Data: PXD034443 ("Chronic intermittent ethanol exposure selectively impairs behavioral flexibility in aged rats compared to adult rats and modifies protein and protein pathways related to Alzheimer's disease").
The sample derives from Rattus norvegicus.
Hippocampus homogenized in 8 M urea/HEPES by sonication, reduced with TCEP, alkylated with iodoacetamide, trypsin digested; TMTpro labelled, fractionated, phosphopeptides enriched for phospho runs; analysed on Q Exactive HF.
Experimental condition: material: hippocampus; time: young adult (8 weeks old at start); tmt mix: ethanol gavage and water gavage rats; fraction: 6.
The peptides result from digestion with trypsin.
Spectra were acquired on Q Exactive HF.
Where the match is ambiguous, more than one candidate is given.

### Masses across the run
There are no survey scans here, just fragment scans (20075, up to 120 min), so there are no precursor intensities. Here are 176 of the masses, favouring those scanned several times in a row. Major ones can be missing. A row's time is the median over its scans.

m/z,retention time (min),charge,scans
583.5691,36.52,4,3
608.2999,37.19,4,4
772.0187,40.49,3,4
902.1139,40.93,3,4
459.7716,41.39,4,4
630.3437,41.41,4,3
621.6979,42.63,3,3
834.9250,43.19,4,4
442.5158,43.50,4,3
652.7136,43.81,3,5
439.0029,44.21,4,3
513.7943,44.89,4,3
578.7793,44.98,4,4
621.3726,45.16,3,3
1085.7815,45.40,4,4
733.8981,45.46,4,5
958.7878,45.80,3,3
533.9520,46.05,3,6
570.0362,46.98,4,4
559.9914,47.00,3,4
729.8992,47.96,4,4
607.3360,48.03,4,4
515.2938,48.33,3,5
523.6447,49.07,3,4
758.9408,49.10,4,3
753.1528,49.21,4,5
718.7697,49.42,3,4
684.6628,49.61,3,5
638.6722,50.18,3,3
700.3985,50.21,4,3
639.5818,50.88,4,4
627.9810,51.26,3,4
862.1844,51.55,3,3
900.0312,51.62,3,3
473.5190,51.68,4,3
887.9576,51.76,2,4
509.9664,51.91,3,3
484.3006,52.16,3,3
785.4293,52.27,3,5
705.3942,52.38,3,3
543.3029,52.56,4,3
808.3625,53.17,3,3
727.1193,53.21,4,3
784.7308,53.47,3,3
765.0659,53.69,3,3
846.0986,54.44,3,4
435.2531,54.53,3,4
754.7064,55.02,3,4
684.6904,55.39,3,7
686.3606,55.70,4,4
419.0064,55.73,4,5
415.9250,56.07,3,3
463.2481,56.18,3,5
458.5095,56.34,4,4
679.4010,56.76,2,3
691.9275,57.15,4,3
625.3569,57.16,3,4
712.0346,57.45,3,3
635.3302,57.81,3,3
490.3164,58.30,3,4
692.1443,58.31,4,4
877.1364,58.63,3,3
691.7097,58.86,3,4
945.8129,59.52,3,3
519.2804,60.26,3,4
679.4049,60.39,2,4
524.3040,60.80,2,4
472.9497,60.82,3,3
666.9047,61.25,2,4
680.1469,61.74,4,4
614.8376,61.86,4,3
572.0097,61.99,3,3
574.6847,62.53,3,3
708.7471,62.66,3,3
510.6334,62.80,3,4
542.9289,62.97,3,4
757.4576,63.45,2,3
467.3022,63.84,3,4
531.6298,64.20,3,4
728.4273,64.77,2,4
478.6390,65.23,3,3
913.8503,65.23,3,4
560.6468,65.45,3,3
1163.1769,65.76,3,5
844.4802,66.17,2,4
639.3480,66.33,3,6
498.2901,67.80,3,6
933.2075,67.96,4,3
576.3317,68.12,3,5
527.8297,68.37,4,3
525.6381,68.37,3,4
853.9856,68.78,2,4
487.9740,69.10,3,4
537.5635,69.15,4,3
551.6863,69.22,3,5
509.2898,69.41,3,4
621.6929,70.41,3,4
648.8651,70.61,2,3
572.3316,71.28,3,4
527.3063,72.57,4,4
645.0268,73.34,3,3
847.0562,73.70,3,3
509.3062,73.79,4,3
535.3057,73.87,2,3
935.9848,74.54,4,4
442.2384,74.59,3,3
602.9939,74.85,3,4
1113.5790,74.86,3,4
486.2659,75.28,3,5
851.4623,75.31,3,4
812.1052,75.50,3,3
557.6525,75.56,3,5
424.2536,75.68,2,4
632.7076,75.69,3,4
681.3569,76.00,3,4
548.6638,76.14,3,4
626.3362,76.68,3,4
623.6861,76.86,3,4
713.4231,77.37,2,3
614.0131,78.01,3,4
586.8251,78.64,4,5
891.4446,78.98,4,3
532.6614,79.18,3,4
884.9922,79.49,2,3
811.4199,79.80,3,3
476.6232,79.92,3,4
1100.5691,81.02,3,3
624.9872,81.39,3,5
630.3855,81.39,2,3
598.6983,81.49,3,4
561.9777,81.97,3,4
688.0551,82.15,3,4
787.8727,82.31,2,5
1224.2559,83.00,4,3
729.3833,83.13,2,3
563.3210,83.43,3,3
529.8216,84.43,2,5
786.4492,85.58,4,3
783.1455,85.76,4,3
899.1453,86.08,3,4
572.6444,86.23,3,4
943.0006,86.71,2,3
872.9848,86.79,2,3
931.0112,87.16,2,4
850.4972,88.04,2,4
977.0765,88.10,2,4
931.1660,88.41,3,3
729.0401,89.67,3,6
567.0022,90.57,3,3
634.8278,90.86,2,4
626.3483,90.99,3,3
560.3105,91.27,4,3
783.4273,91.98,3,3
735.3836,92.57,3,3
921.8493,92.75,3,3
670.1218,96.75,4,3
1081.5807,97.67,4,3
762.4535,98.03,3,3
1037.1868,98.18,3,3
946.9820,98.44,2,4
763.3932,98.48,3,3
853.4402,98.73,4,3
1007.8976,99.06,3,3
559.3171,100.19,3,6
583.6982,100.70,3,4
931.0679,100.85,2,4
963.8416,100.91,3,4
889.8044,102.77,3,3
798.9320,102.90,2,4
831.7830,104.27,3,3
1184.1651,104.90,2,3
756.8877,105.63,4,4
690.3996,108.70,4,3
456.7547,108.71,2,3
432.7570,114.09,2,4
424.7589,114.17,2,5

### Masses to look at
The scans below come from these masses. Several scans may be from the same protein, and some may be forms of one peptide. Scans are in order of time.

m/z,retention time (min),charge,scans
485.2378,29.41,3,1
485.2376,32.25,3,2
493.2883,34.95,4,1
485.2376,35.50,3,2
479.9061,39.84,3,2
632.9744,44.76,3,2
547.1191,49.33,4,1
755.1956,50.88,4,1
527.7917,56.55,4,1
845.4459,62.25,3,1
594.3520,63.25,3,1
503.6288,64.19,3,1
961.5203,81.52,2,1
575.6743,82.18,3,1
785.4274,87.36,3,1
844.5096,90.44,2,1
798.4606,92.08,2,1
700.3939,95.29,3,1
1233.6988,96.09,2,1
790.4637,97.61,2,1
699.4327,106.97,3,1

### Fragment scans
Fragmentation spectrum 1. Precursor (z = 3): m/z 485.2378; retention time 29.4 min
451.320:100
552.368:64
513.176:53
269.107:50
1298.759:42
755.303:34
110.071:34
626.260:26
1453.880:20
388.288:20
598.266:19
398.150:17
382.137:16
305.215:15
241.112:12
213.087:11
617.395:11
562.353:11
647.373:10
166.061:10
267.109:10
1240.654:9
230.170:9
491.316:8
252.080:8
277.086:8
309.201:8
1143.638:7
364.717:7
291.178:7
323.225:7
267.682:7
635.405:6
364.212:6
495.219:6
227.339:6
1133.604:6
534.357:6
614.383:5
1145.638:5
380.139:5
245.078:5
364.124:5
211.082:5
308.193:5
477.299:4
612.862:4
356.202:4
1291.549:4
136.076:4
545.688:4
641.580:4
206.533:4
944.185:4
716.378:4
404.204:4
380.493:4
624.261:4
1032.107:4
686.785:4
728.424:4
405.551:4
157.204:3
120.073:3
Assigned peaks: 451.320 y1 | 552.368 y2 | 269.107 b2 | 398.150 b3 | 513.176 b4 | 626.260 b5 | 755.303 b6 | 534.357 y2-H2O | 267.682 y2-H2O++ | 635.405 y3-CH4SO | 380.139 b3-H2O | 241.112 a2 | 598.266 a5 | 245.078 internal ED | 267.109 internal HE | 277.086 internal EM(ox) | 364.124 internal HED-H2O | 382.137 internal HED | 495.219 internal HEDI | 110.071 immonium H | 305.215 cleaved tag
Peptide candidates: {"MHEDIEM(ox)TK(tmtpro)": "high"}
Protein: Excitatory amino acid transporter 2 (Slc1a2, P31596)

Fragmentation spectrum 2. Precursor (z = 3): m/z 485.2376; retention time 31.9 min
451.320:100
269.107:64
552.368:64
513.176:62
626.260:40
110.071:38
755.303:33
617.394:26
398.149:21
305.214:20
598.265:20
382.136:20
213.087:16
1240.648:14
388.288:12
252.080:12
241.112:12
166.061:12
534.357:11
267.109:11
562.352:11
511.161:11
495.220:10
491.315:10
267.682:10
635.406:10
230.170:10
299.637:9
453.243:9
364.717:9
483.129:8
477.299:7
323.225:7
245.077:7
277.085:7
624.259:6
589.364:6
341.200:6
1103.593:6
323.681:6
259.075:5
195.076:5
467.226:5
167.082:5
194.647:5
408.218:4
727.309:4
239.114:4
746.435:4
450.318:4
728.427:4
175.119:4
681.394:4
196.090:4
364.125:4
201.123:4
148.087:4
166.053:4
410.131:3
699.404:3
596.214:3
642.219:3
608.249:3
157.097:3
Same precursor as scan 1, but 2 min later. The peaks in common include that scan's b2, b3, b4, b5, b6, y1 and y2.
Assigned peaks: 451.320 y1 | 552.368 y2 | 699.404 y3 | 269.107 b2 | 398.149 b3 | 513.176 b4 | 626.260 b5 | 755.303 b6 | 534.357 y2-H2O | 267.682 y2-H2O++ | 635.406 y3-CH4SO | 681.394 y3-H2O | 341.200 y3-H2O++ | 608.249 b5-H2O | 241.112 a2 | 598.265 a5 | 727.309 a6 | 239.114 internal HE-CO | 245.077 internal ED | 259.075 internal EM(ox)-H2O | 267.109 internal HE | 277.085 internal EM(ox) | 364.125 internal HED-H2O | 382.136 internal HED | 495.220 internal HEDI | 110.071 immonium H | 305.214 cleaved tag
Peptide candidates: {"MHEDIEM(ox)TK(tmtpro)": "high"}
Protein: Excitatory amino acid transporter 2 (Slc1a2, P31596)

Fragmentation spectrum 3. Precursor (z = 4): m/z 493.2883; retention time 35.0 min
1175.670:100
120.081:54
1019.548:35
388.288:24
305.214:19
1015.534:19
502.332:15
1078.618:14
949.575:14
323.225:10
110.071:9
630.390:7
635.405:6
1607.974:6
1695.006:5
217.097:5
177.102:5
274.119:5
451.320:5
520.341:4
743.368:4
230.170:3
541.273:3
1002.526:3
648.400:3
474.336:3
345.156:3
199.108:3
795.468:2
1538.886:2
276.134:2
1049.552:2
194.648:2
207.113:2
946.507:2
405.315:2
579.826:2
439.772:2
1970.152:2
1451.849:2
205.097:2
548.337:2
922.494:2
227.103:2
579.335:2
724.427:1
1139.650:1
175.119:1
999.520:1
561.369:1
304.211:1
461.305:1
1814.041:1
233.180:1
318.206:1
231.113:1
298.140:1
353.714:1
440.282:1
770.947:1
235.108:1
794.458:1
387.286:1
Assigned peaks: 451.320 y1 | 635.405 y3 | 318.206 y3++ | 439.772 y5++ | 949.575 y6 | 1078.618 y7 | 1175.670 y8 | 1607.974 y9 | 1695.006 y10 | 276.134 b3 | 795.468 b5 | 520.341 y2-H2O | 579.335 y8-H2O++ | 579.826 y8-NH3++ | 345.156 b4-H2O | 177.102 internal GF-CO | 199.108 internal PE-CO | 205.097 internal GF | 207.113 internal FS-CO | 217.097 internal FS-H2O | 227.103 internal PE | 235.108 internal FS | 298.140 internal PEA | 541.273 internal PEASR | 724.427 internal GFSK(tmtpro) | 120.081 immonium F | 305.214 cleaved tag
Peptide candidates: {"AGFSK(tmtpro)PEASRPSK(tmtpro)": "high"}
Protein: NADH:ubiquinone oxidoreductase subunit V3 (Ndufv3, G3V644)

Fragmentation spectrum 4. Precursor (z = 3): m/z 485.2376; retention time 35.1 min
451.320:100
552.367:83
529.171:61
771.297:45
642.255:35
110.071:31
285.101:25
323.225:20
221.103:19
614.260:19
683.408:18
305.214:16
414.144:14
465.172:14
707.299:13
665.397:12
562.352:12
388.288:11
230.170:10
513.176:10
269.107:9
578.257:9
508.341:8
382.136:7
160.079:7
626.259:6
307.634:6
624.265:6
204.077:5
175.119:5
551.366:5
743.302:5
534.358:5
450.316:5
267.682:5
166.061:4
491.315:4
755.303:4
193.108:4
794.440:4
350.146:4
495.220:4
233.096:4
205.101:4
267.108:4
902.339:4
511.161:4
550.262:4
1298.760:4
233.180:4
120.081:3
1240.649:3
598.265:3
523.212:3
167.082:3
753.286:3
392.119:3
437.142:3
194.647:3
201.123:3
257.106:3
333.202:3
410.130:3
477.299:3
Assigned peaks: 451.320 y1 | 552.367 y2 | 683.408 y3 | 285.101 b2 | 414.144 b3 | 529.171 b4 | 642.255 b5 | 771.297 b6 | 902.339 b7 | 534.358 y2-H2O | 267.682 y2-H2O++ | 665.397 y3-H2O | 333.202 y3-H2O++ | 794.440 y4-H2O | 221.103 b2-CH4SO | 350.146 b3-CH4SO | 465.172 b4-CH4SO | 511.161 b4-H2O | 578.257 b5-CH4SO | 707.299 b6-CH4SO | 753.286 b6-H2O | 257.106 a2 | 614.260 a5 | 743.302 a6 | 205.101 internal MT-CO | 233.096 internal MT | 267.108 internal HE | 382.136 internal HED | 495.220 internal HEDI | 110.071 immonium H | 305.214 cleaved tag
Peptide candidates: {"M(ox)HEDIEMTK(tmtpro)": "fairly high"}
Protein: Excitatory amino acid transporter 2 (Slc1a2, P31596)

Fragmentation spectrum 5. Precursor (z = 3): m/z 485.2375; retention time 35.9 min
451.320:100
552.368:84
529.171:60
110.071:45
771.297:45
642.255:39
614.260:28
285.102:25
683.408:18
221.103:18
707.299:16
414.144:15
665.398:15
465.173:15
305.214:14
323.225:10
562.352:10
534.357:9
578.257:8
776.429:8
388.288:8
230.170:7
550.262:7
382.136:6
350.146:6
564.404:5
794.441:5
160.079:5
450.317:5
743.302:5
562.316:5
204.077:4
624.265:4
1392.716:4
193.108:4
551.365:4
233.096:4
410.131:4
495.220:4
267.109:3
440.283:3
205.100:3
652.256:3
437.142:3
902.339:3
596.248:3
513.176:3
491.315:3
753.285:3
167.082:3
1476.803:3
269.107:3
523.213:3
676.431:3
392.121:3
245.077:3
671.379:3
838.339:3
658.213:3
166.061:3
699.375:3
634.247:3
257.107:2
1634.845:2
Same precursor as scan 4. Recurring here: scan 4's b3, b4, b5, b6, b7, y1, y2 and y3.
Assigned peaks: 451.320 y1 | 552.368 y2 | 683.408 y3 | 285.102 b2 | 414.144 b3 | 529.171 b4 | 642.255 b5 | 771.297 b6 | 902.339 b7 | 534.357 y2-H2O | 665.398 y3-H2O | 794.441 y4-H2O | 221.103 b2-CH4SO | 350.146 b3-CH4SO | 465.173 b4-CH4SO | 578.257 b5-CH4SO | 707.299 b6-CH4SO | 753.285 b6-H2O | 838.339 b7-CH4SO | 257.107 a2 | 614.260 a5 | 743.302 a6 | 205.100 internal MT-CO | 233.096 internal MT | 245.077 internal ED | 267.109 internal HE | 382.136 internal HED | 495.220 internal HEDI | 110.071 immonium H | 305.214 cleaved tag
Peptide candidates: {"M(ox)HEDIEMTK(tmtpro)": "fairly high"}
Protein: Excitatory amino acid transporter 2 (Slc1a2, P31596)

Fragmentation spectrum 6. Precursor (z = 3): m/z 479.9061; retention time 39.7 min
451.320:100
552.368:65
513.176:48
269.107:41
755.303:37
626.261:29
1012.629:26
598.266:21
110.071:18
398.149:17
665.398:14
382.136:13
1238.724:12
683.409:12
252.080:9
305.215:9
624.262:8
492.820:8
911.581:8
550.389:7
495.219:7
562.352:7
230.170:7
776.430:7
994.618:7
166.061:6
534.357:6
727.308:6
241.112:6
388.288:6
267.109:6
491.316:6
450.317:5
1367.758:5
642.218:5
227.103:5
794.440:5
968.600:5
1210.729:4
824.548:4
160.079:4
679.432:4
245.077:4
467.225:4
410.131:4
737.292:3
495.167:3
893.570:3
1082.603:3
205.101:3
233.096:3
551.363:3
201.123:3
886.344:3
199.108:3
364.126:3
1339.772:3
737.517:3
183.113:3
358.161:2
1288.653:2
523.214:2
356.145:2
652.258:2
Compared with scan 5, the neutral mass is about 15.99 Da lighter. Recurring here: scan 5's y1, y2 and y3. Shifted by that mass: that scan's b2 to 269.107, b3 to 398.149, b4 to 513.176, b5 to 626.261, b6 to 755.303.
Assigned peaks: 451.320 y1 | 552.368 y2 | 683.409 y3 | 269.107 b2 | 398.149 b3 | 513.176 b4 | 626.261 b5 | 755.303 b6 | 886.344 b7 | 534.357 y2-H2O | 665.398 y3-H2O | 794.440 y4-H2O | 1288.653 y8-H2O | 495.167 b4-H2O | 737.292 b6-H2O | 241.112 a2 | 598.266 a5 | 727.308 a6 | 205.101 internal MT-CO | 233.096 internal MT | 245.077 internal ED | 267.109 internal HE | 358.161 internal EDI | 364.126 internal HED-H2O | 382.136 internal HED | 495.219 internal HEDI | 110.071 immonium H | 305.215 cleaved tag
Peptide candidates: {"MHEDIEMTK(tmtpro)": "high"}
Protein: Excitatory amino acid transporter 2 (Slc1a2, P31596)

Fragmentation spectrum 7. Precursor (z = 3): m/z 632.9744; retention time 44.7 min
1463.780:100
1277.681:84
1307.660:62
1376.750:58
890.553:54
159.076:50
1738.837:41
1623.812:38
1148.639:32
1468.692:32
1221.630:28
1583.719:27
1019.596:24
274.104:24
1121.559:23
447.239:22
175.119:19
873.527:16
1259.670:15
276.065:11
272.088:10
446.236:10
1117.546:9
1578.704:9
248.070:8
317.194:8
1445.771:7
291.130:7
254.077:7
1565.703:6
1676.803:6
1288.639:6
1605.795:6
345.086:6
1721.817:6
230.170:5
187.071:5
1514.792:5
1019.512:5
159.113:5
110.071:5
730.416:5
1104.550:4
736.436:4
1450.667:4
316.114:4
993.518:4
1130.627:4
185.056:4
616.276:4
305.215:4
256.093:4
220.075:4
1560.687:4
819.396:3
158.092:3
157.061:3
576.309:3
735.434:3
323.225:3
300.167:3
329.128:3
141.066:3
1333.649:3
Assigned peaks: 175.119 y1 | 890.553 y4 | 1019.596 y5 | 1148.639 y6 | 1277.681 y7 | 1376.750 y8 | 1463.780 y9 | 1623.812 y10 | 1738.837 y11 | 159.076 b2 | 274.104 b3 | 158.092 y1-NH3 | 873.527 y4-NH3 | 1130.627 y6-H2O | 1259.670 y7-H2O | 1445.771 y9-H2O | 1605.795 y10-H2O | 1721.817 y11-NH3 | 141.066 b2-H2O | 256.093 b3-H2O | 187.071 internal AD | 220.075 internal C(cam)S-CO | 248.070 internal C(cam)S | 276.065 internal DC(cam) | 305.215 cleaved tag
Peptide candidates: {"SADC(cam)SVEEEPWK(tmtpro)R": "high"}
Protein: Excitatory amino acid transporter 2 (Slc1a2, P31596)

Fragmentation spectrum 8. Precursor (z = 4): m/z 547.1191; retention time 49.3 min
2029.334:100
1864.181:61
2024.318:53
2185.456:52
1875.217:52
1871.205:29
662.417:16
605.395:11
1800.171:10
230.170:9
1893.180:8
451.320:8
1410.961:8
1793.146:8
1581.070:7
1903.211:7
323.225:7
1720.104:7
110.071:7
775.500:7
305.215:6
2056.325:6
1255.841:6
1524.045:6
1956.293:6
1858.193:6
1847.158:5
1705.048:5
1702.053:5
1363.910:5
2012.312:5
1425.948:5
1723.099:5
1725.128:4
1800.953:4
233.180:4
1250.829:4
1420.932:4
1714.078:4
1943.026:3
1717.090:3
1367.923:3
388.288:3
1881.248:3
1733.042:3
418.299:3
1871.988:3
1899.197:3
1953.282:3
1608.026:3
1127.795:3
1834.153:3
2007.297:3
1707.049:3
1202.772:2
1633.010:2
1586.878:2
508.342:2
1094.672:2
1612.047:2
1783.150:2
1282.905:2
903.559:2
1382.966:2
Assigned peaks: 451.320 y1 | 508.342 y2 | 605.395 y3 | 662.417 y4 | 775.500 y5 | 903.559 y6 | 418.299 b1 | 1282.905 b3 | 1410.961 b4 | 1524.045 b5 | 1581.070 b6 | 1382.966 a4 | 2185.456 precursor | 305.215 cleaved tag
Peptide candidates: {"(tmtpro)-LK(tmtpro)K(tmtpro)QLGPGK(tmtpro)": "fairly high"}
Protein: Excitatory amino acid transporter 2 (Slc1a2, P31596)

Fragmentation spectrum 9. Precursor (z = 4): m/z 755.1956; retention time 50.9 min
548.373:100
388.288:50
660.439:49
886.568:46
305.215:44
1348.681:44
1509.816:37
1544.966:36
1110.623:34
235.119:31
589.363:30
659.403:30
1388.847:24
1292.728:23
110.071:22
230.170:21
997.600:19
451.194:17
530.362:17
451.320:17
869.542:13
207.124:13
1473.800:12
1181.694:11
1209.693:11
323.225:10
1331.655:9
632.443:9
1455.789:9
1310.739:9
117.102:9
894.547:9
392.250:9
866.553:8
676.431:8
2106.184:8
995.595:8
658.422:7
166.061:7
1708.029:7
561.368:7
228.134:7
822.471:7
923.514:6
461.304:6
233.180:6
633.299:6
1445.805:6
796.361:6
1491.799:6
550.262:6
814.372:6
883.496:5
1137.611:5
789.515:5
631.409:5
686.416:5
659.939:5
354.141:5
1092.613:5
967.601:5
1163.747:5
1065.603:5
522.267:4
Assigned peaks: 451.320 y1 | 548.373 y2 | 676.431 y3 | 789.515 y4 | 886.568 y5 | 659.939 y6++ | 1544.966 y8 | 1708.029 y9 | 228.134 b2 | 660.439 b3 | 894.547 b5 | 995.595 b6 | 1110.623 b7 | 1209.693 b8 | 1310.739 b9 | 1473.800 b10 | 530.362 y2-H2O | 658.422 y3-H2O | 659.403 y3-NH3 | 869.542 y5-NH3 | 1092.613 b7-H2O | 1292.728 b9-H2O | 1455.789 b10-H2O | 632.443 a3 | 866.553 a5 | 967.601 a6 | 1181.694 a8 | 1445.805 a10 | 207.124 internal PH-CO | 235.119 internal PH | 354.141 internal HTD | 451.194 internal PHTD | 550.262 internal PHTDV | 561.368 internal QK(tmtpro) | 822.471 internal YPEK(tmtpro) | 997.600 internal PEK(tmtpro)PLQ | 110.071 immonium H | 305.215 cleaved tag
Peptide candidates: {"VQK(tmtpro)PHTDVTYPEK(tmtpro)PLQPK(tmtpro)": "high"}
Protein: NADH:ubiquinone oxidoreductase subunit V3 (Ndufv3, G3V644)

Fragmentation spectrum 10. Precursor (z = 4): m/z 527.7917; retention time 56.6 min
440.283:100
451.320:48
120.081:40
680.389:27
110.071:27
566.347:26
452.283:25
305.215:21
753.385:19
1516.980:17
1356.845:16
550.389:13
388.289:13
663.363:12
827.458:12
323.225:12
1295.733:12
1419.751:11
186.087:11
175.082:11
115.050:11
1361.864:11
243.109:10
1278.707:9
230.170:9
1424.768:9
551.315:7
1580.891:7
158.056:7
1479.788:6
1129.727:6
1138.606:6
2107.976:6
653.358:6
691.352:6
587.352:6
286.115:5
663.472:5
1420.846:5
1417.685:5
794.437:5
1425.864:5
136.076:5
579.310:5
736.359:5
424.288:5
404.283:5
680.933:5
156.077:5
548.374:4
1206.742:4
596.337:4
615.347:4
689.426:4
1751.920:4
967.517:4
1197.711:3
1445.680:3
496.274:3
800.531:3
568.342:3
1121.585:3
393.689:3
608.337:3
Assigned peaks: 451.320 y1 | 550.389 y2 | 663.472 y3 | 800.531 y4 | 452.283 b1 | 794.437 b5 | 1445.680 b10 | 1479.788 y11-CH4SO | 424.288 a1 | 1417.685 a10 | 110.071 immonium H | 120.081 immonium F | 305.215 cleaved tag
Peptide candidates: {"(tmtpro)-FLGGDM(ox)EHTHLVK(tmtpro)": "high"}
Protein: Protein Red (Ik, Q66HG8)

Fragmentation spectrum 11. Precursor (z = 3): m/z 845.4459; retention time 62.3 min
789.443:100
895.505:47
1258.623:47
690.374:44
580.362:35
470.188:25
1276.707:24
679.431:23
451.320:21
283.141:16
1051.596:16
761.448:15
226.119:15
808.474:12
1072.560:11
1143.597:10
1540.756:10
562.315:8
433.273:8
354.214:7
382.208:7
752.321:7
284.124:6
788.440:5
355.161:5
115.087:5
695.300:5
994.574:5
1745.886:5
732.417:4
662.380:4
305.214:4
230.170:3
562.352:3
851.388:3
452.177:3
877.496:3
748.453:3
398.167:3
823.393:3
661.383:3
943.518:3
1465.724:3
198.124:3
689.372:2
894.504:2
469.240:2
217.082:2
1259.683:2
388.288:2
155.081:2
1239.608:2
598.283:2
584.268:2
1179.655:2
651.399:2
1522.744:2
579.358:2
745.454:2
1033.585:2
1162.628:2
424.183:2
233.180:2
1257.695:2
Assigned peaks: 451.320 y1 | 580.362 y2 | 679.431 y3 | 808.474 y4 | 895.505 y5 | 994.574 y6 | 1051.596 y7 | 1179.655 y8 | 1276.707 y9 | 1745.886 y14 | 433.273 b1 | 562.315 b2 | 690.374 b3 | 789.443 b4 | 943.518 b6 | 1072.560 b7 | 1143.597 b8 | 1258.623 b9 | 1540.756 b12 | 562.352 y2-H2O | 877.496 y5-H2O | 1033.585 y7-H2O | 1162.628 y8-NH3 | 1259.683 y9-NH3 | 1465.724 b11-H2O | 1522.744 b12-H2O | 662.380 a3 | 761.448 a4 | 155.081 internal PG | 198.124 internal PQ-CO | 217.082 internal SE | 226.119 internal PQ | 283.141 internal PQG | 284.124 internal PGE | 355.161 internal PGEA | 382.208 internal QVPG | 398.167 internal DPQG | 469.240 internal PQGVS | 470.188 internal PGEAD | 598.283 internal PQGVSE | 305.214 cleaved tag
Peptide candidates: {"(tmtpro)-QEQVPGEADPQGVSEVEK(tmtpro)": "high"}
Protein: Opioid growth factor receptor (Ogfr, Q9QXY4)

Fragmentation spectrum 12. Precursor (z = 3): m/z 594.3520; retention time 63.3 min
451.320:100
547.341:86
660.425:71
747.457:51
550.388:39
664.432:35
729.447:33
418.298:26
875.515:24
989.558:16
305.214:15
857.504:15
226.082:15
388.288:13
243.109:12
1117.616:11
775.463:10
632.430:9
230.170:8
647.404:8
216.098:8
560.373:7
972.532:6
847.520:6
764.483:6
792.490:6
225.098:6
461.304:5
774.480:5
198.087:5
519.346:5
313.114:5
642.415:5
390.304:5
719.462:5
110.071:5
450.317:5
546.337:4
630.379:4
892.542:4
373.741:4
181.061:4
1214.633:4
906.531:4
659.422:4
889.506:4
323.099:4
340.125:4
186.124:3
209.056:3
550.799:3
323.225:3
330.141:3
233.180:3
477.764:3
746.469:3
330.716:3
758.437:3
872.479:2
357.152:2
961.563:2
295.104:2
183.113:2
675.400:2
Assigned peaks: 451.320 y1 | 550.388 y2 | 664.432 y3 | 792.490 y4 | 906.531 y5 | 418.298 b1 | 547.341 b2 | 660.425 b3 | 747.457 b4 | 875.515 b5 | 989.558 b6 | 1117.616 b7 | 647.404 y3-NH3 | 774.480 y4-H2O | 775.463 y4-NH3 | 889.506 y5-NH3 | 642.415 b3-H2O | 729.447 b4-H2O | 857.504 b5-H2O | 972.532 b6-NH3 | 1214.633 b8-NH3 | 390.304 a1 | 519.346 a2 | 632.430 a3 | 719.462 a4 | 847.520 a5 | 961.563 a6 | 198.087 internal SQ-H2O | 216.098 internal SQ | 243.109 internal QN | 330.141 internal SQN | 357.152 internal NQN | 305.214 cleaved tag
Peptide candidates: {"(tmtpro)-LELSQNQNVK(tmtpro)": "high"}
Protein: Transferrin receptor protein 1 (Tfrc, Q99376)

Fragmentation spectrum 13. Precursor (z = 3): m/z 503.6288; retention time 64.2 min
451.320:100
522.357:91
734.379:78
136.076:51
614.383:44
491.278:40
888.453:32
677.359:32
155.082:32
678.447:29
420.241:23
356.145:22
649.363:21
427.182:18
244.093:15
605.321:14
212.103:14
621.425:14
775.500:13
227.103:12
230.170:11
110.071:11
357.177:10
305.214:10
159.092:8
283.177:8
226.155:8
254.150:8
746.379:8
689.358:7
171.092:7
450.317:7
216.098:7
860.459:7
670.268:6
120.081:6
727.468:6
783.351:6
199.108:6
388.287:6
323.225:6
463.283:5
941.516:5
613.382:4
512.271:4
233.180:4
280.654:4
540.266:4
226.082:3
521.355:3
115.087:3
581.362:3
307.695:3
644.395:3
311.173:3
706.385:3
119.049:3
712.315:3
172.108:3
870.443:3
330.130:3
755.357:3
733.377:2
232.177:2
Assigned peaks: 451.320 y1 | 522.357 y2 | 621.425 y3 | 678.447 y4 | 775.500 y5 | 420.241 b1 | 491.278 b2 | 677.359 b3 | 734.379 b4 | 888.453 b6 | 870.443 b6-H2O | 463.283 a2 | 649.363 a3 | 706.385 a4 | 860.459 a6 | 155.082 internal GP | 212.103 internal GPG | 254.150 internal PGV | 311.173 internal GPGV | 159.092 immonium W | 305.214 cleaved tag
Peptide candidates: {"(tmtpro)-DAWGPGVAK(tmtpro)": "high"}
Protein: Transferrin receptor protein 1 (Tfrc, Q99376)

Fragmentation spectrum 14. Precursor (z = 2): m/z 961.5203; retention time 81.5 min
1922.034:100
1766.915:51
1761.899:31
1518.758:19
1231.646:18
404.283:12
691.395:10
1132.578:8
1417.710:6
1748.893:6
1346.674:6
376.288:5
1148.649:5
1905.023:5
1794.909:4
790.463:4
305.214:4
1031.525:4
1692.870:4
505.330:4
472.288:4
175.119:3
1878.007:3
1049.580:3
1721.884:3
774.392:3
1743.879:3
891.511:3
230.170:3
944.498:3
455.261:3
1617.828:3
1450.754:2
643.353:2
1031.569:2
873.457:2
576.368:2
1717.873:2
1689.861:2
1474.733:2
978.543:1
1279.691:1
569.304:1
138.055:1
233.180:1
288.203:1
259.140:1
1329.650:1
Assigned peaks: 175.119 y1 | 472.288 y4 | 643.353 y6 | 774.392 y7 | 873.457 y8 | 944.498 y9 | 1031.525 y10 | 1132.578 y11 | 1231.646 y12 | 1346.674 y13 | 1417.710 y14 | 1518.758 y15 | 404.283 b1 | 505.330 b2 | 576.368 b3 | 691.395 b4 | 790.463 b5 | 891.511 b6 | 978.543 b7 | 1049.580 b8 | 1148.649 b9 | 1279.691 b10 | 1450.754 b12 | 259.140 y2-NH3 | 455.261 y4-NH3 | 569.304 y5-NH3 | 1329.650 y13-NH3 | 1031.569 b8-H2O | 376.288 a1 | 1922.034 precursor | 305.214 cleaved tag
Peptide candidates: {"(tmtpro)-VTADVTSAVMGNPVTR": "high"}
Protein: SCY1-like protein 2 (Scyl2, A0A0G2JVC2)

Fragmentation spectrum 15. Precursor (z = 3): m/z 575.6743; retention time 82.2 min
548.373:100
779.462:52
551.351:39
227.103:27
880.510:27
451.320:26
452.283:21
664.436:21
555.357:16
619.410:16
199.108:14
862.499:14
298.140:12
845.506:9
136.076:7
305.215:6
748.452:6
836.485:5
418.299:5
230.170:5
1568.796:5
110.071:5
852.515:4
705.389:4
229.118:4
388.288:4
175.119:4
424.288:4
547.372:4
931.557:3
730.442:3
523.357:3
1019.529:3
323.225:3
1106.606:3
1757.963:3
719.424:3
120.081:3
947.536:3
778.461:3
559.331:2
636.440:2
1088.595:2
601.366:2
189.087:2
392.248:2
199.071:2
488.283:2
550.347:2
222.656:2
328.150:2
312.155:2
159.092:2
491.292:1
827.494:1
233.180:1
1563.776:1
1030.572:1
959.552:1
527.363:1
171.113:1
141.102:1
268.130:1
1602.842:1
Assigned peaks: 451.320 y1 | 548.373 y2 | 619.410 y3 | 748.452 y4 | 845.506 y5 | 452.283 b1 | 551.351 b2 | 664.436 b3 | 779.462 b4 | 880.510 b5 | 1106.606 b7 | 730.442 y4-H2O | 827.494 y5-H2O | 862.499 b5-H2O | 959.552 b6-H2O | 1088.595 b7-H2O | 424.288 a1 | 523.357 a2 | 636.440 a3 | 852.515 a5 | 171.113 internal TP-CO | 199.108 internal TP | 227.103 internal PE | 229.118 internal ID | 298.140 internal PEA | 328.150 internal TPE | 120.081 immonium F | 305.215 cleaved tag
Peptide candidates: {"(tmtpro)-FVIDTPEAPK(tmtpro)": "high"}
Protein: E3 ubiquitin-protein ligase listerin (Ltn1, F1M9Q3)

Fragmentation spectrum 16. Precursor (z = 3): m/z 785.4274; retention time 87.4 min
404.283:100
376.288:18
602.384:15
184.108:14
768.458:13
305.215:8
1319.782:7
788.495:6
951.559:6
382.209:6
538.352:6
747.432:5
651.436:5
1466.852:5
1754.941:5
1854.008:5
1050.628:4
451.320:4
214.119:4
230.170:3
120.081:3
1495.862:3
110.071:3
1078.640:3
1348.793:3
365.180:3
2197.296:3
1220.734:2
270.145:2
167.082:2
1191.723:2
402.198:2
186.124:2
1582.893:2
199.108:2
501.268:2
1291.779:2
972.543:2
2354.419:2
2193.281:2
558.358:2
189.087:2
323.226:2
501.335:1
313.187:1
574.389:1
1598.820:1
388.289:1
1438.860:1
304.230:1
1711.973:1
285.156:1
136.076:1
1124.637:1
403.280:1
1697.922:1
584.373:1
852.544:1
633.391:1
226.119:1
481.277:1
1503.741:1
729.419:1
Assigned peaks: 451.320 y1 | 538.352 y2 | 651.436 y3 | 788.495 y4 | 951.559 y5 | 1050.628 y6 | 1220.734 y8 | 1291.779 y9 | 1348.793 y10 | 1495.862 y11 | 1582.893 y12 | 1697.922 y13 | 1754.941 y14 | 1854.008 y15 | 189.087 b2 | 402.198 b4 | 501.268 b5 | 270.145 b3-H2O | 313.187 internal VNV | 110.071 immonium H | 120.081 immonium F | 136.076 immonium Y | 305.215 cleaved tag
Peptide candidates: {"TSVNVVGDSFGAGIVYHLSK(tmtpro)": "high"}
Protein: Excitatory amino acid transporter 2 (Slc1a2, P31596)

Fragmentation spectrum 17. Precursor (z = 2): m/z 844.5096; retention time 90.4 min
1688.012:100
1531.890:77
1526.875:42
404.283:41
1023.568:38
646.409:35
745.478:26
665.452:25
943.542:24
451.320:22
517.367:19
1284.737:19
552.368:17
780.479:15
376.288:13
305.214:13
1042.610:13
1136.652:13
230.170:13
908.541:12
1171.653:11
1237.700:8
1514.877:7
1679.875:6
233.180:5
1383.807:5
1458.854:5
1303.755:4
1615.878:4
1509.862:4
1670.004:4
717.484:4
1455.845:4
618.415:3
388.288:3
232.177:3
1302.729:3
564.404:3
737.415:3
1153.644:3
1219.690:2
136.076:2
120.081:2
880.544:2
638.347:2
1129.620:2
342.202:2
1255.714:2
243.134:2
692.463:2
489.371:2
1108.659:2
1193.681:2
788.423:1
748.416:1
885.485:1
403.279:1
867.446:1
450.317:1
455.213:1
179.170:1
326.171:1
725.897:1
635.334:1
Assigned peaks: 451.320 y1 | 552.368 y2 | 665.452 y3 | 780.479 y4 | 943.542 y5 | 1042.610 y6 | 1171.653 y7 | 1284.737 y8 | 404.283 b1 | 517.367 b2 | 646.409 b3 | 745.478 b4 | 908.541 b5 | 1023.568 b6 | 1136.652 b7 | 1237.700 b8 | 1153.644 y7-H2O | 1219.690 b8-H2O | 376.288 a1 | 489.371 a2 | 618.415 a3 | 717.484 a4 | 880.544 a5 | 1108.659 a7 | 1688.012 precursor | 243.134 internal IE | 342.202 internal IEV | 136.076 immonium Y | 305.214 cleaved tag
Peptide candidates: {"(tmtpro)-VIEVYDLTK(tmtpro)": "high"}
Protein: Phagosome assembly factor 1 (Phaf1, O08654)

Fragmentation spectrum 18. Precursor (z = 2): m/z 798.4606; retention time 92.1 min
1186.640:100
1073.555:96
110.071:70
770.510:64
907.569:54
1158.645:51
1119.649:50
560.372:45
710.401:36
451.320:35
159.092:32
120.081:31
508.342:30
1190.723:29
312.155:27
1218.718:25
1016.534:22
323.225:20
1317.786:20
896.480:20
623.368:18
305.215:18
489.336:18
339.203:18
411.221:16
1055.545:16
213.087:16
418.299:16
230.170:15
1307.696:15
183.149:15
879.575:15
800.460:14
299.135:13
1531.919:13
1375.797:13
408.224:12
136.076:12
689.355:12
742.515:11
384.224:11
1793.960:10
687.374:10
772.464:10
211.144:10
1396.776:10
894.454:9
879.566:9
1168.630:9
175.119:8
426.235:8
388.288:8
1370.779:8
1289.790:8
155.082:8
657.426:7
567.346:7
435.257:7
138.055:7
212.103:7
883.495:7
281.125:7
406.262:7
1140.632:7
Assigned peaks: 689.355 y6 | 418.299 b1 | 489.336 b2 | 560.372 b3 | 657.426 b4 | 770.510 b5 | 907.569 b6 | 1119.649 b8 | 1218.718 b9 | 1317.786 b10 | 742.515 a5 | 879.575 a6 | 1190.723 a9 | 1289.790 a10 | 312.155 internal PDV | 411.221 internal PDVV | 110.071 immonium H | 305.215 cleaved tag
Peptide candidates: {"(tmtpro)-LAAPIHPDVVM(ox)L": "high"}
Protein: Excitatory amino acid transporter 2 (Slc1a2, P31596)

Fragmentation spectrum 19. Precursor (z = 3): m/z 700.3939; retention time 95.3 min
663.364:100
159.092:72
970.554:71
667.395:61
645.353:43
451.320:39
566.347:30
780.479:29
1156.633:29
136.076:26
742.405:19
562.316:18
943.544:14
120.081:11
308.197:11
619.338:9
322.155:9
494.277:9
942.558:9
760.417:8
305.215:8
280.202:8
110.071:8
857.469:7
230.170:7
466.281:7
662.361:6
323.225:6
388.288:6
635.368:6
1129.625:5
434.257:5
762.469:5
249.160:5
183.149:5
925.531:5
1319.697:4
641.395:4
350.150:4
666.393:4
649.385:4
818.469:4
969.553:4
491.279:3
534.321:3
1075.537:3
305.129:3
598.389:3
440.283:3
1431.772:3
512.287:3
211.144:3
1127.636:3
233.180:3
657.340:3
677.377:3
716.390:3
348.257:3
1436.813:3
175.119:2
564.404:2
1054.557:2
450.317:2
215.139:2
Assigned peaks: 451.320 y1 | 566.347 y2 | 667.395 y3 | 780.479 y4 | 943.544 y5 | 1129.625 y6 | 1436.813 y9 | 434.257 b1 | 491.279 b2 | 562.316 b3 | 663.364 b4 | 760.417 b5 | 857.469 b6 | 970.554 b7 | 1156.633 b8 | 1319.697 b9 | 649.385 y3-H2O | 762.469 y4-H2O | 925.531 y5-H2O | 645.353 b4-H2O | 742.405 b5-H2O | 534.321 a3 | 635.368 a4 | 942.558 a7 | 183.149 internal PI-CO | 211.144 internal PI | 215.139 internal LT | 308.197 internal PPI | 322.155 internal WY-CO | 350.150 internal WY | 494.277 internal PPIW | 657.340 internal PPIWY | 136.076 immonium Y | 159.092 immonium W | 305.215 cleaved tag
Peptide candidates: {"(tmtpro)-EGATPPIWYLTDK(tmtpro)": "high"}
Protein: Double-stranded RNA-specific adenosine deaminase (Adar, P55266)

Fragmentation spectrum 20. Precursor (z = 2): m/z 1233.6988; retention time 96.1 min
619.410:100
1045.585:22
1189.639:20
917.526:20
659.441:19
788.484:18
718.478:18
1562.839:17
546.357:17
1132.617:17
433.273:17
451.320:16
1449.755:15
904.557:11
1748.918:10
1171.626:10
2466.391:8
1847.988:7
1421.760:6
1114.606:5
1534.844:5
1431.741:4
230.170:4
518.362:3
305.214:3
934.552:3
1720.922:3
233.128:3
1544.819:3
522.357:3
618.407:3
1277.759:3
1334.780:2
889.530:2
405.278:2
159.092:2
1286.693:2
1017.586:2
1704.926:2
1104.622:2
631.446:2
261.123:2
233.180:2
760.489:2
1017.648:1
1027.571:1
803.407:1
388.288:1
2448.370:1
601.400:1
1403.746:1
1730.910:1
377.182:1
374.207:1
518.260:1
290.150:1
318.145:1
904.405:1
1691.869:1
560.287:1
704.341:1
Assigned peaks: 451.320 y1 | 522.357 y2 | 619.410 y3 | 718.478 y4 | 904.557 y5 | 1017.648 y6 | 1277.759 y8 | 1334.780 y9 | 433.273 b1 | 546.357 b2 | 659.441 b3 | 788.484 b4 | 917.526 b5 | 1045.585 b6 | 1132.617 b7 | 1189.639 b8 | 1286.693 b9 | 1449.755 b10 | 1562.839 b11 | 1748.918 b12 | 1847.988 b13 | 601.400 y3-H2O | 1027.571 b6-H2O | 1114.606 b7-H2O | 1171.626 b8-H2O | 1431.741 b10-H2O | 1544.819 b11-H2O | 1730.910 b12-H2O | 405.278 a1 | 518.362 a2 | 631.446 a3 | 760.489 a4 | 889.530 a5 | 1017.586 a6 | 1104.622 a7 | 1421.760 a10 | 1534.844 a11 | 1720.922 a12 | 2466.391 precursor | 233.128 internal PY-CO | 261.123 internal PY | 318.145 internal GPY | 374.207 internal PYI | 560.287 internal PYIW | 159.092 immonium W | 305.214 cleaved tag
Peptide candidates: {"(tmtpro)-QIIEEQSGPYIWVPAK(tmtpro)": "high"}
Protein: Disks large homolog 1 (Dlg1, Q62696)

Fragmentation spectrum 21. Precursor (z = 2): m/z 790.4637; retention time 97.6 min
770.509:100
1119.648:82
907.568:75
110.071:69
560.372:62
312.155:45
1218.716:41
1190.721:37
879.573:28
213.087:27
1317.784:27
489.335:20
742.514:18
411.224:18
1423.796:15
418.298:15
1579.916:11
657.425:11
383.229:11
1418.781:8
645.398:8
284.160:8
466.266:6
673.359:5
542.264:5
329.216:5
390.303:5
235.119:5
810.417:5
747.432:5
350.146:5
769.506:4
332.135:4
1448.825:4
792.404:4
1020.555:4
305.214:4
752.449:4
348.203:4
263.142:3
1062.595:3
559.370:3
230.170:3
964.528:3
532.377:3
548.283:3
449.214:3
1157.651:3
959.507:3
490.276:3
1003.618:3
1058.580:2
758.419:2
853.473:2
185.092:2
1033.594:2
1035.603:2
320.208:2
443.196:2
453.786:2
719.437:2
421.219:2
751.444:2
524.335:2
Compared with scan 18, the neutral mass is about 15.99 Da lighter. Recurring here: that scan's b2, b3, b4, b5, b6, b8, b9 and b10. Shifted by that mass: that scan's y6 to 673.359.
Assigned peaks: 263.142 y2 | 673.359 y6 | 810.417 y7 | 1020.555 y9 | 418.298 b1 | 489.335 b2 | 560.372 b3 | 657.425 b4 | 770.509 b5 | 907.568 b6 | 1119.648 b8 | 1218.716 b9 | 1317.784 b10 | 1448.825 b11 | 792.404 y7-H2O | 390.303 a1 | 532.377 a3 | 742.514 a5 | 879.573 a6 | 1190.721 a9 | 1579.916 precursor | 185.092 internal PD-CO | 213.087 internal PD | 235.119 internal HP | 312.155 internal PDV | 348.203 internal PIH | 350.146 internal HPD | 411.224 internal PDVV | 449.214 internal HPDV | 542.264 internal PDVVM | 110.071 immonium H | 305.214 cleaved tag
Peptide candidates: {"(tmtpro)-LAAPIHPDVVML": "high"}
Protein: Excitatory amino acid transporter 2 (Slc1a2, P31596)

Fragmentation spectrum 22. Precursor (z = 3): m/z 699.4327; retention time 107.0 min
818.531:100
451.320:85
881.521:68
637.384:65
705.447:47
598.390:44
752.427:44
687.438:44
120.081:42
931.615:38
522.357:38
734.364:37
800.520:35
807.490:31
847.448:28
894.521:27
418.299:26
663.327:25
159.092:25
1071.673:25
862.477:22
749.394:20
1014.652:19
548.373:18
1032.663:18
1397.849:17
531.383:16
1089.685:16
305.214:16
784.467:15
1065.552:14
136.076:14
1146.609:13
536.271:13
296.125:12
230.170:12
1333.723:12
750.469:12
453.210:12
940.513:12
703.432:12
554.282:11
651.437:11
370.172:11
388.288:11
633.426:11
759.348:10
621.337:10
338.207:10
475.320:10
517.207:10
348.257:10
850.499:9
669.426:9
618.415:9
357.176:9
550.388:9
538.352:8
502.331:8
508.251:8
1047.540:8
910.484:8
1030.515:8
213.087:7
Assigned peaks: 451.320 y1 | 522.357 y2 | 637.384 y3 | 750.469 y4 | 807.490 y5 | 894.521 y6 | 418.299 b1 | 531.383 b2 | 618.415 b3 | 705.447 b4 | 818.531 b5 | 931.615 b6 | 1032.663 b7 | 1089.685 b8 | 687.438 b4-H2O | 800.520 b5-H2O | 1014.652 b7-H2O | 1071.673 b8-H2O | 357.176 internal GLDA | 305.214 cleaved tag
Peptide candidates: {"(tmtpro)-IISSLITGLSGLDAK(tmtpro)": "high"}
Protein: Excitatory amino acid transporter 2 (Slc1a2, P31596)

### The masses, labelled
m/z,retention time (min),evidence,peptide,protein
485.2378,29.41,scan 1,MHEDIEM(ox)TK(tmtpro),Slc1a2
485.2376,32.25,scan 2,MHEDIEM(ox)TK(tmtpro),Slc1a2
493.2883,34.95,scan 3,AGFSK(tmtpro)PEASRPSK(tmtpro),Ndufv3
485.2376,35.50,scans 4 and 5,M(ox)HEDIEMTK(tmtpro),Slc1a2
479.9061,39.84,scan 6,MHEDIEMTK(tmtpro),Slc1a2
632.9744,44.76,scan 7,SADC(cam)SVEEEPWK(tmtpro)R,Slc1a2
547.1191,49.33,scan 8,(tmtpro)-LK(tmtpro)K(tmtpro)QLGPGK(tmtpro),Slc1a2
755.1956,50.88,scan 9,VQK(tmtpro)PHTDVTYPEK(tmtpro)PLQPK(tmtpro),Ndufv3
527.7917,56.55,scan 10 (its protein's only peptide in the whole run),(tmtpro)-FLGGDM(ox)EHTHLVK(tmtpro),Ik (rests on one peptide)
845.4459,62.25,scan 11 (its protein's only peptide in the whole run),(tmtpro)-QEQVPGEADPQGVSEVEK(tmtpro),Ogfr (rests on one peptide)
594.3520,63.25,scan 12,(tmtpro)-LELSQNQNVK(tmtpro),Tfrc
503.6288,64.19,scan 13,(tmtpro)-DAWGPGVAK(tmtpro),Tfrc
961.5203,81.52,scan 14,(tmtpro)-VTADVTSAVMGNPVTR,Scyl2
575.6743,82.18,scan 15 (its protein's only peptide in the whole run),(tmtpro)-FVIDTPEAPK(tmtpro),Ltn1 (rests on one peptide)
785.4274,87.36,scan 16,TSVNVVGDSFGAGIVYHLSK(tmtpro),Slc1a2
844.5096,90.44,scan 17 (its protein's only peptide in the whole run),(tmtpro)-VIEVYDLTK(tmtpro),Phaf1 (rests on one peptide)
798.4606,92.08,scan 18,(tmtpro)-LAAPIHPDVVM(ox)L,Slc1a2
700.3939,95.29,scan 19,(tmtpro)-EGATPPIWYLTDK(tmtpro),Adar
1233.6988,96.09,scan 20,(tmtpro)-QIIEEQSGPYIWVPAK(tmtpro),Dlg1
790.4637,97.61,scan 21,(tmtpro)-LAAPIHPDVVML,Slc1a2
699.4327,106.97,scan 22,(tmtpro)-IISSLITGLSGLDAK(tmtpro),Slc1a2

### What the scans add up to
- Scans 1, 2, 4, 5, 6, 7, 8, 16, 18, 21 and 22: 6 peptides of Excitatory amino acid transporter 2 (Slc1a2, P31596). These scans cover residues 66-77, 97-111, 149-157, 478-497, 509-517 and 559-571 of its 573 residues.
- Scans 3 and 9: 2 peptides of NADH:ubiquinone oxidoreductase subunit V3 (Ndufv3, G3V644). These scans cover residues 173-185 and 201-218 of its 458 residues.
- Scans 12 and 13: 2 peptides of Transferrin receptor protein 1 (Tfrc, Q99376). These scans cover residues 366-375 and 411-419 of its 761 residues.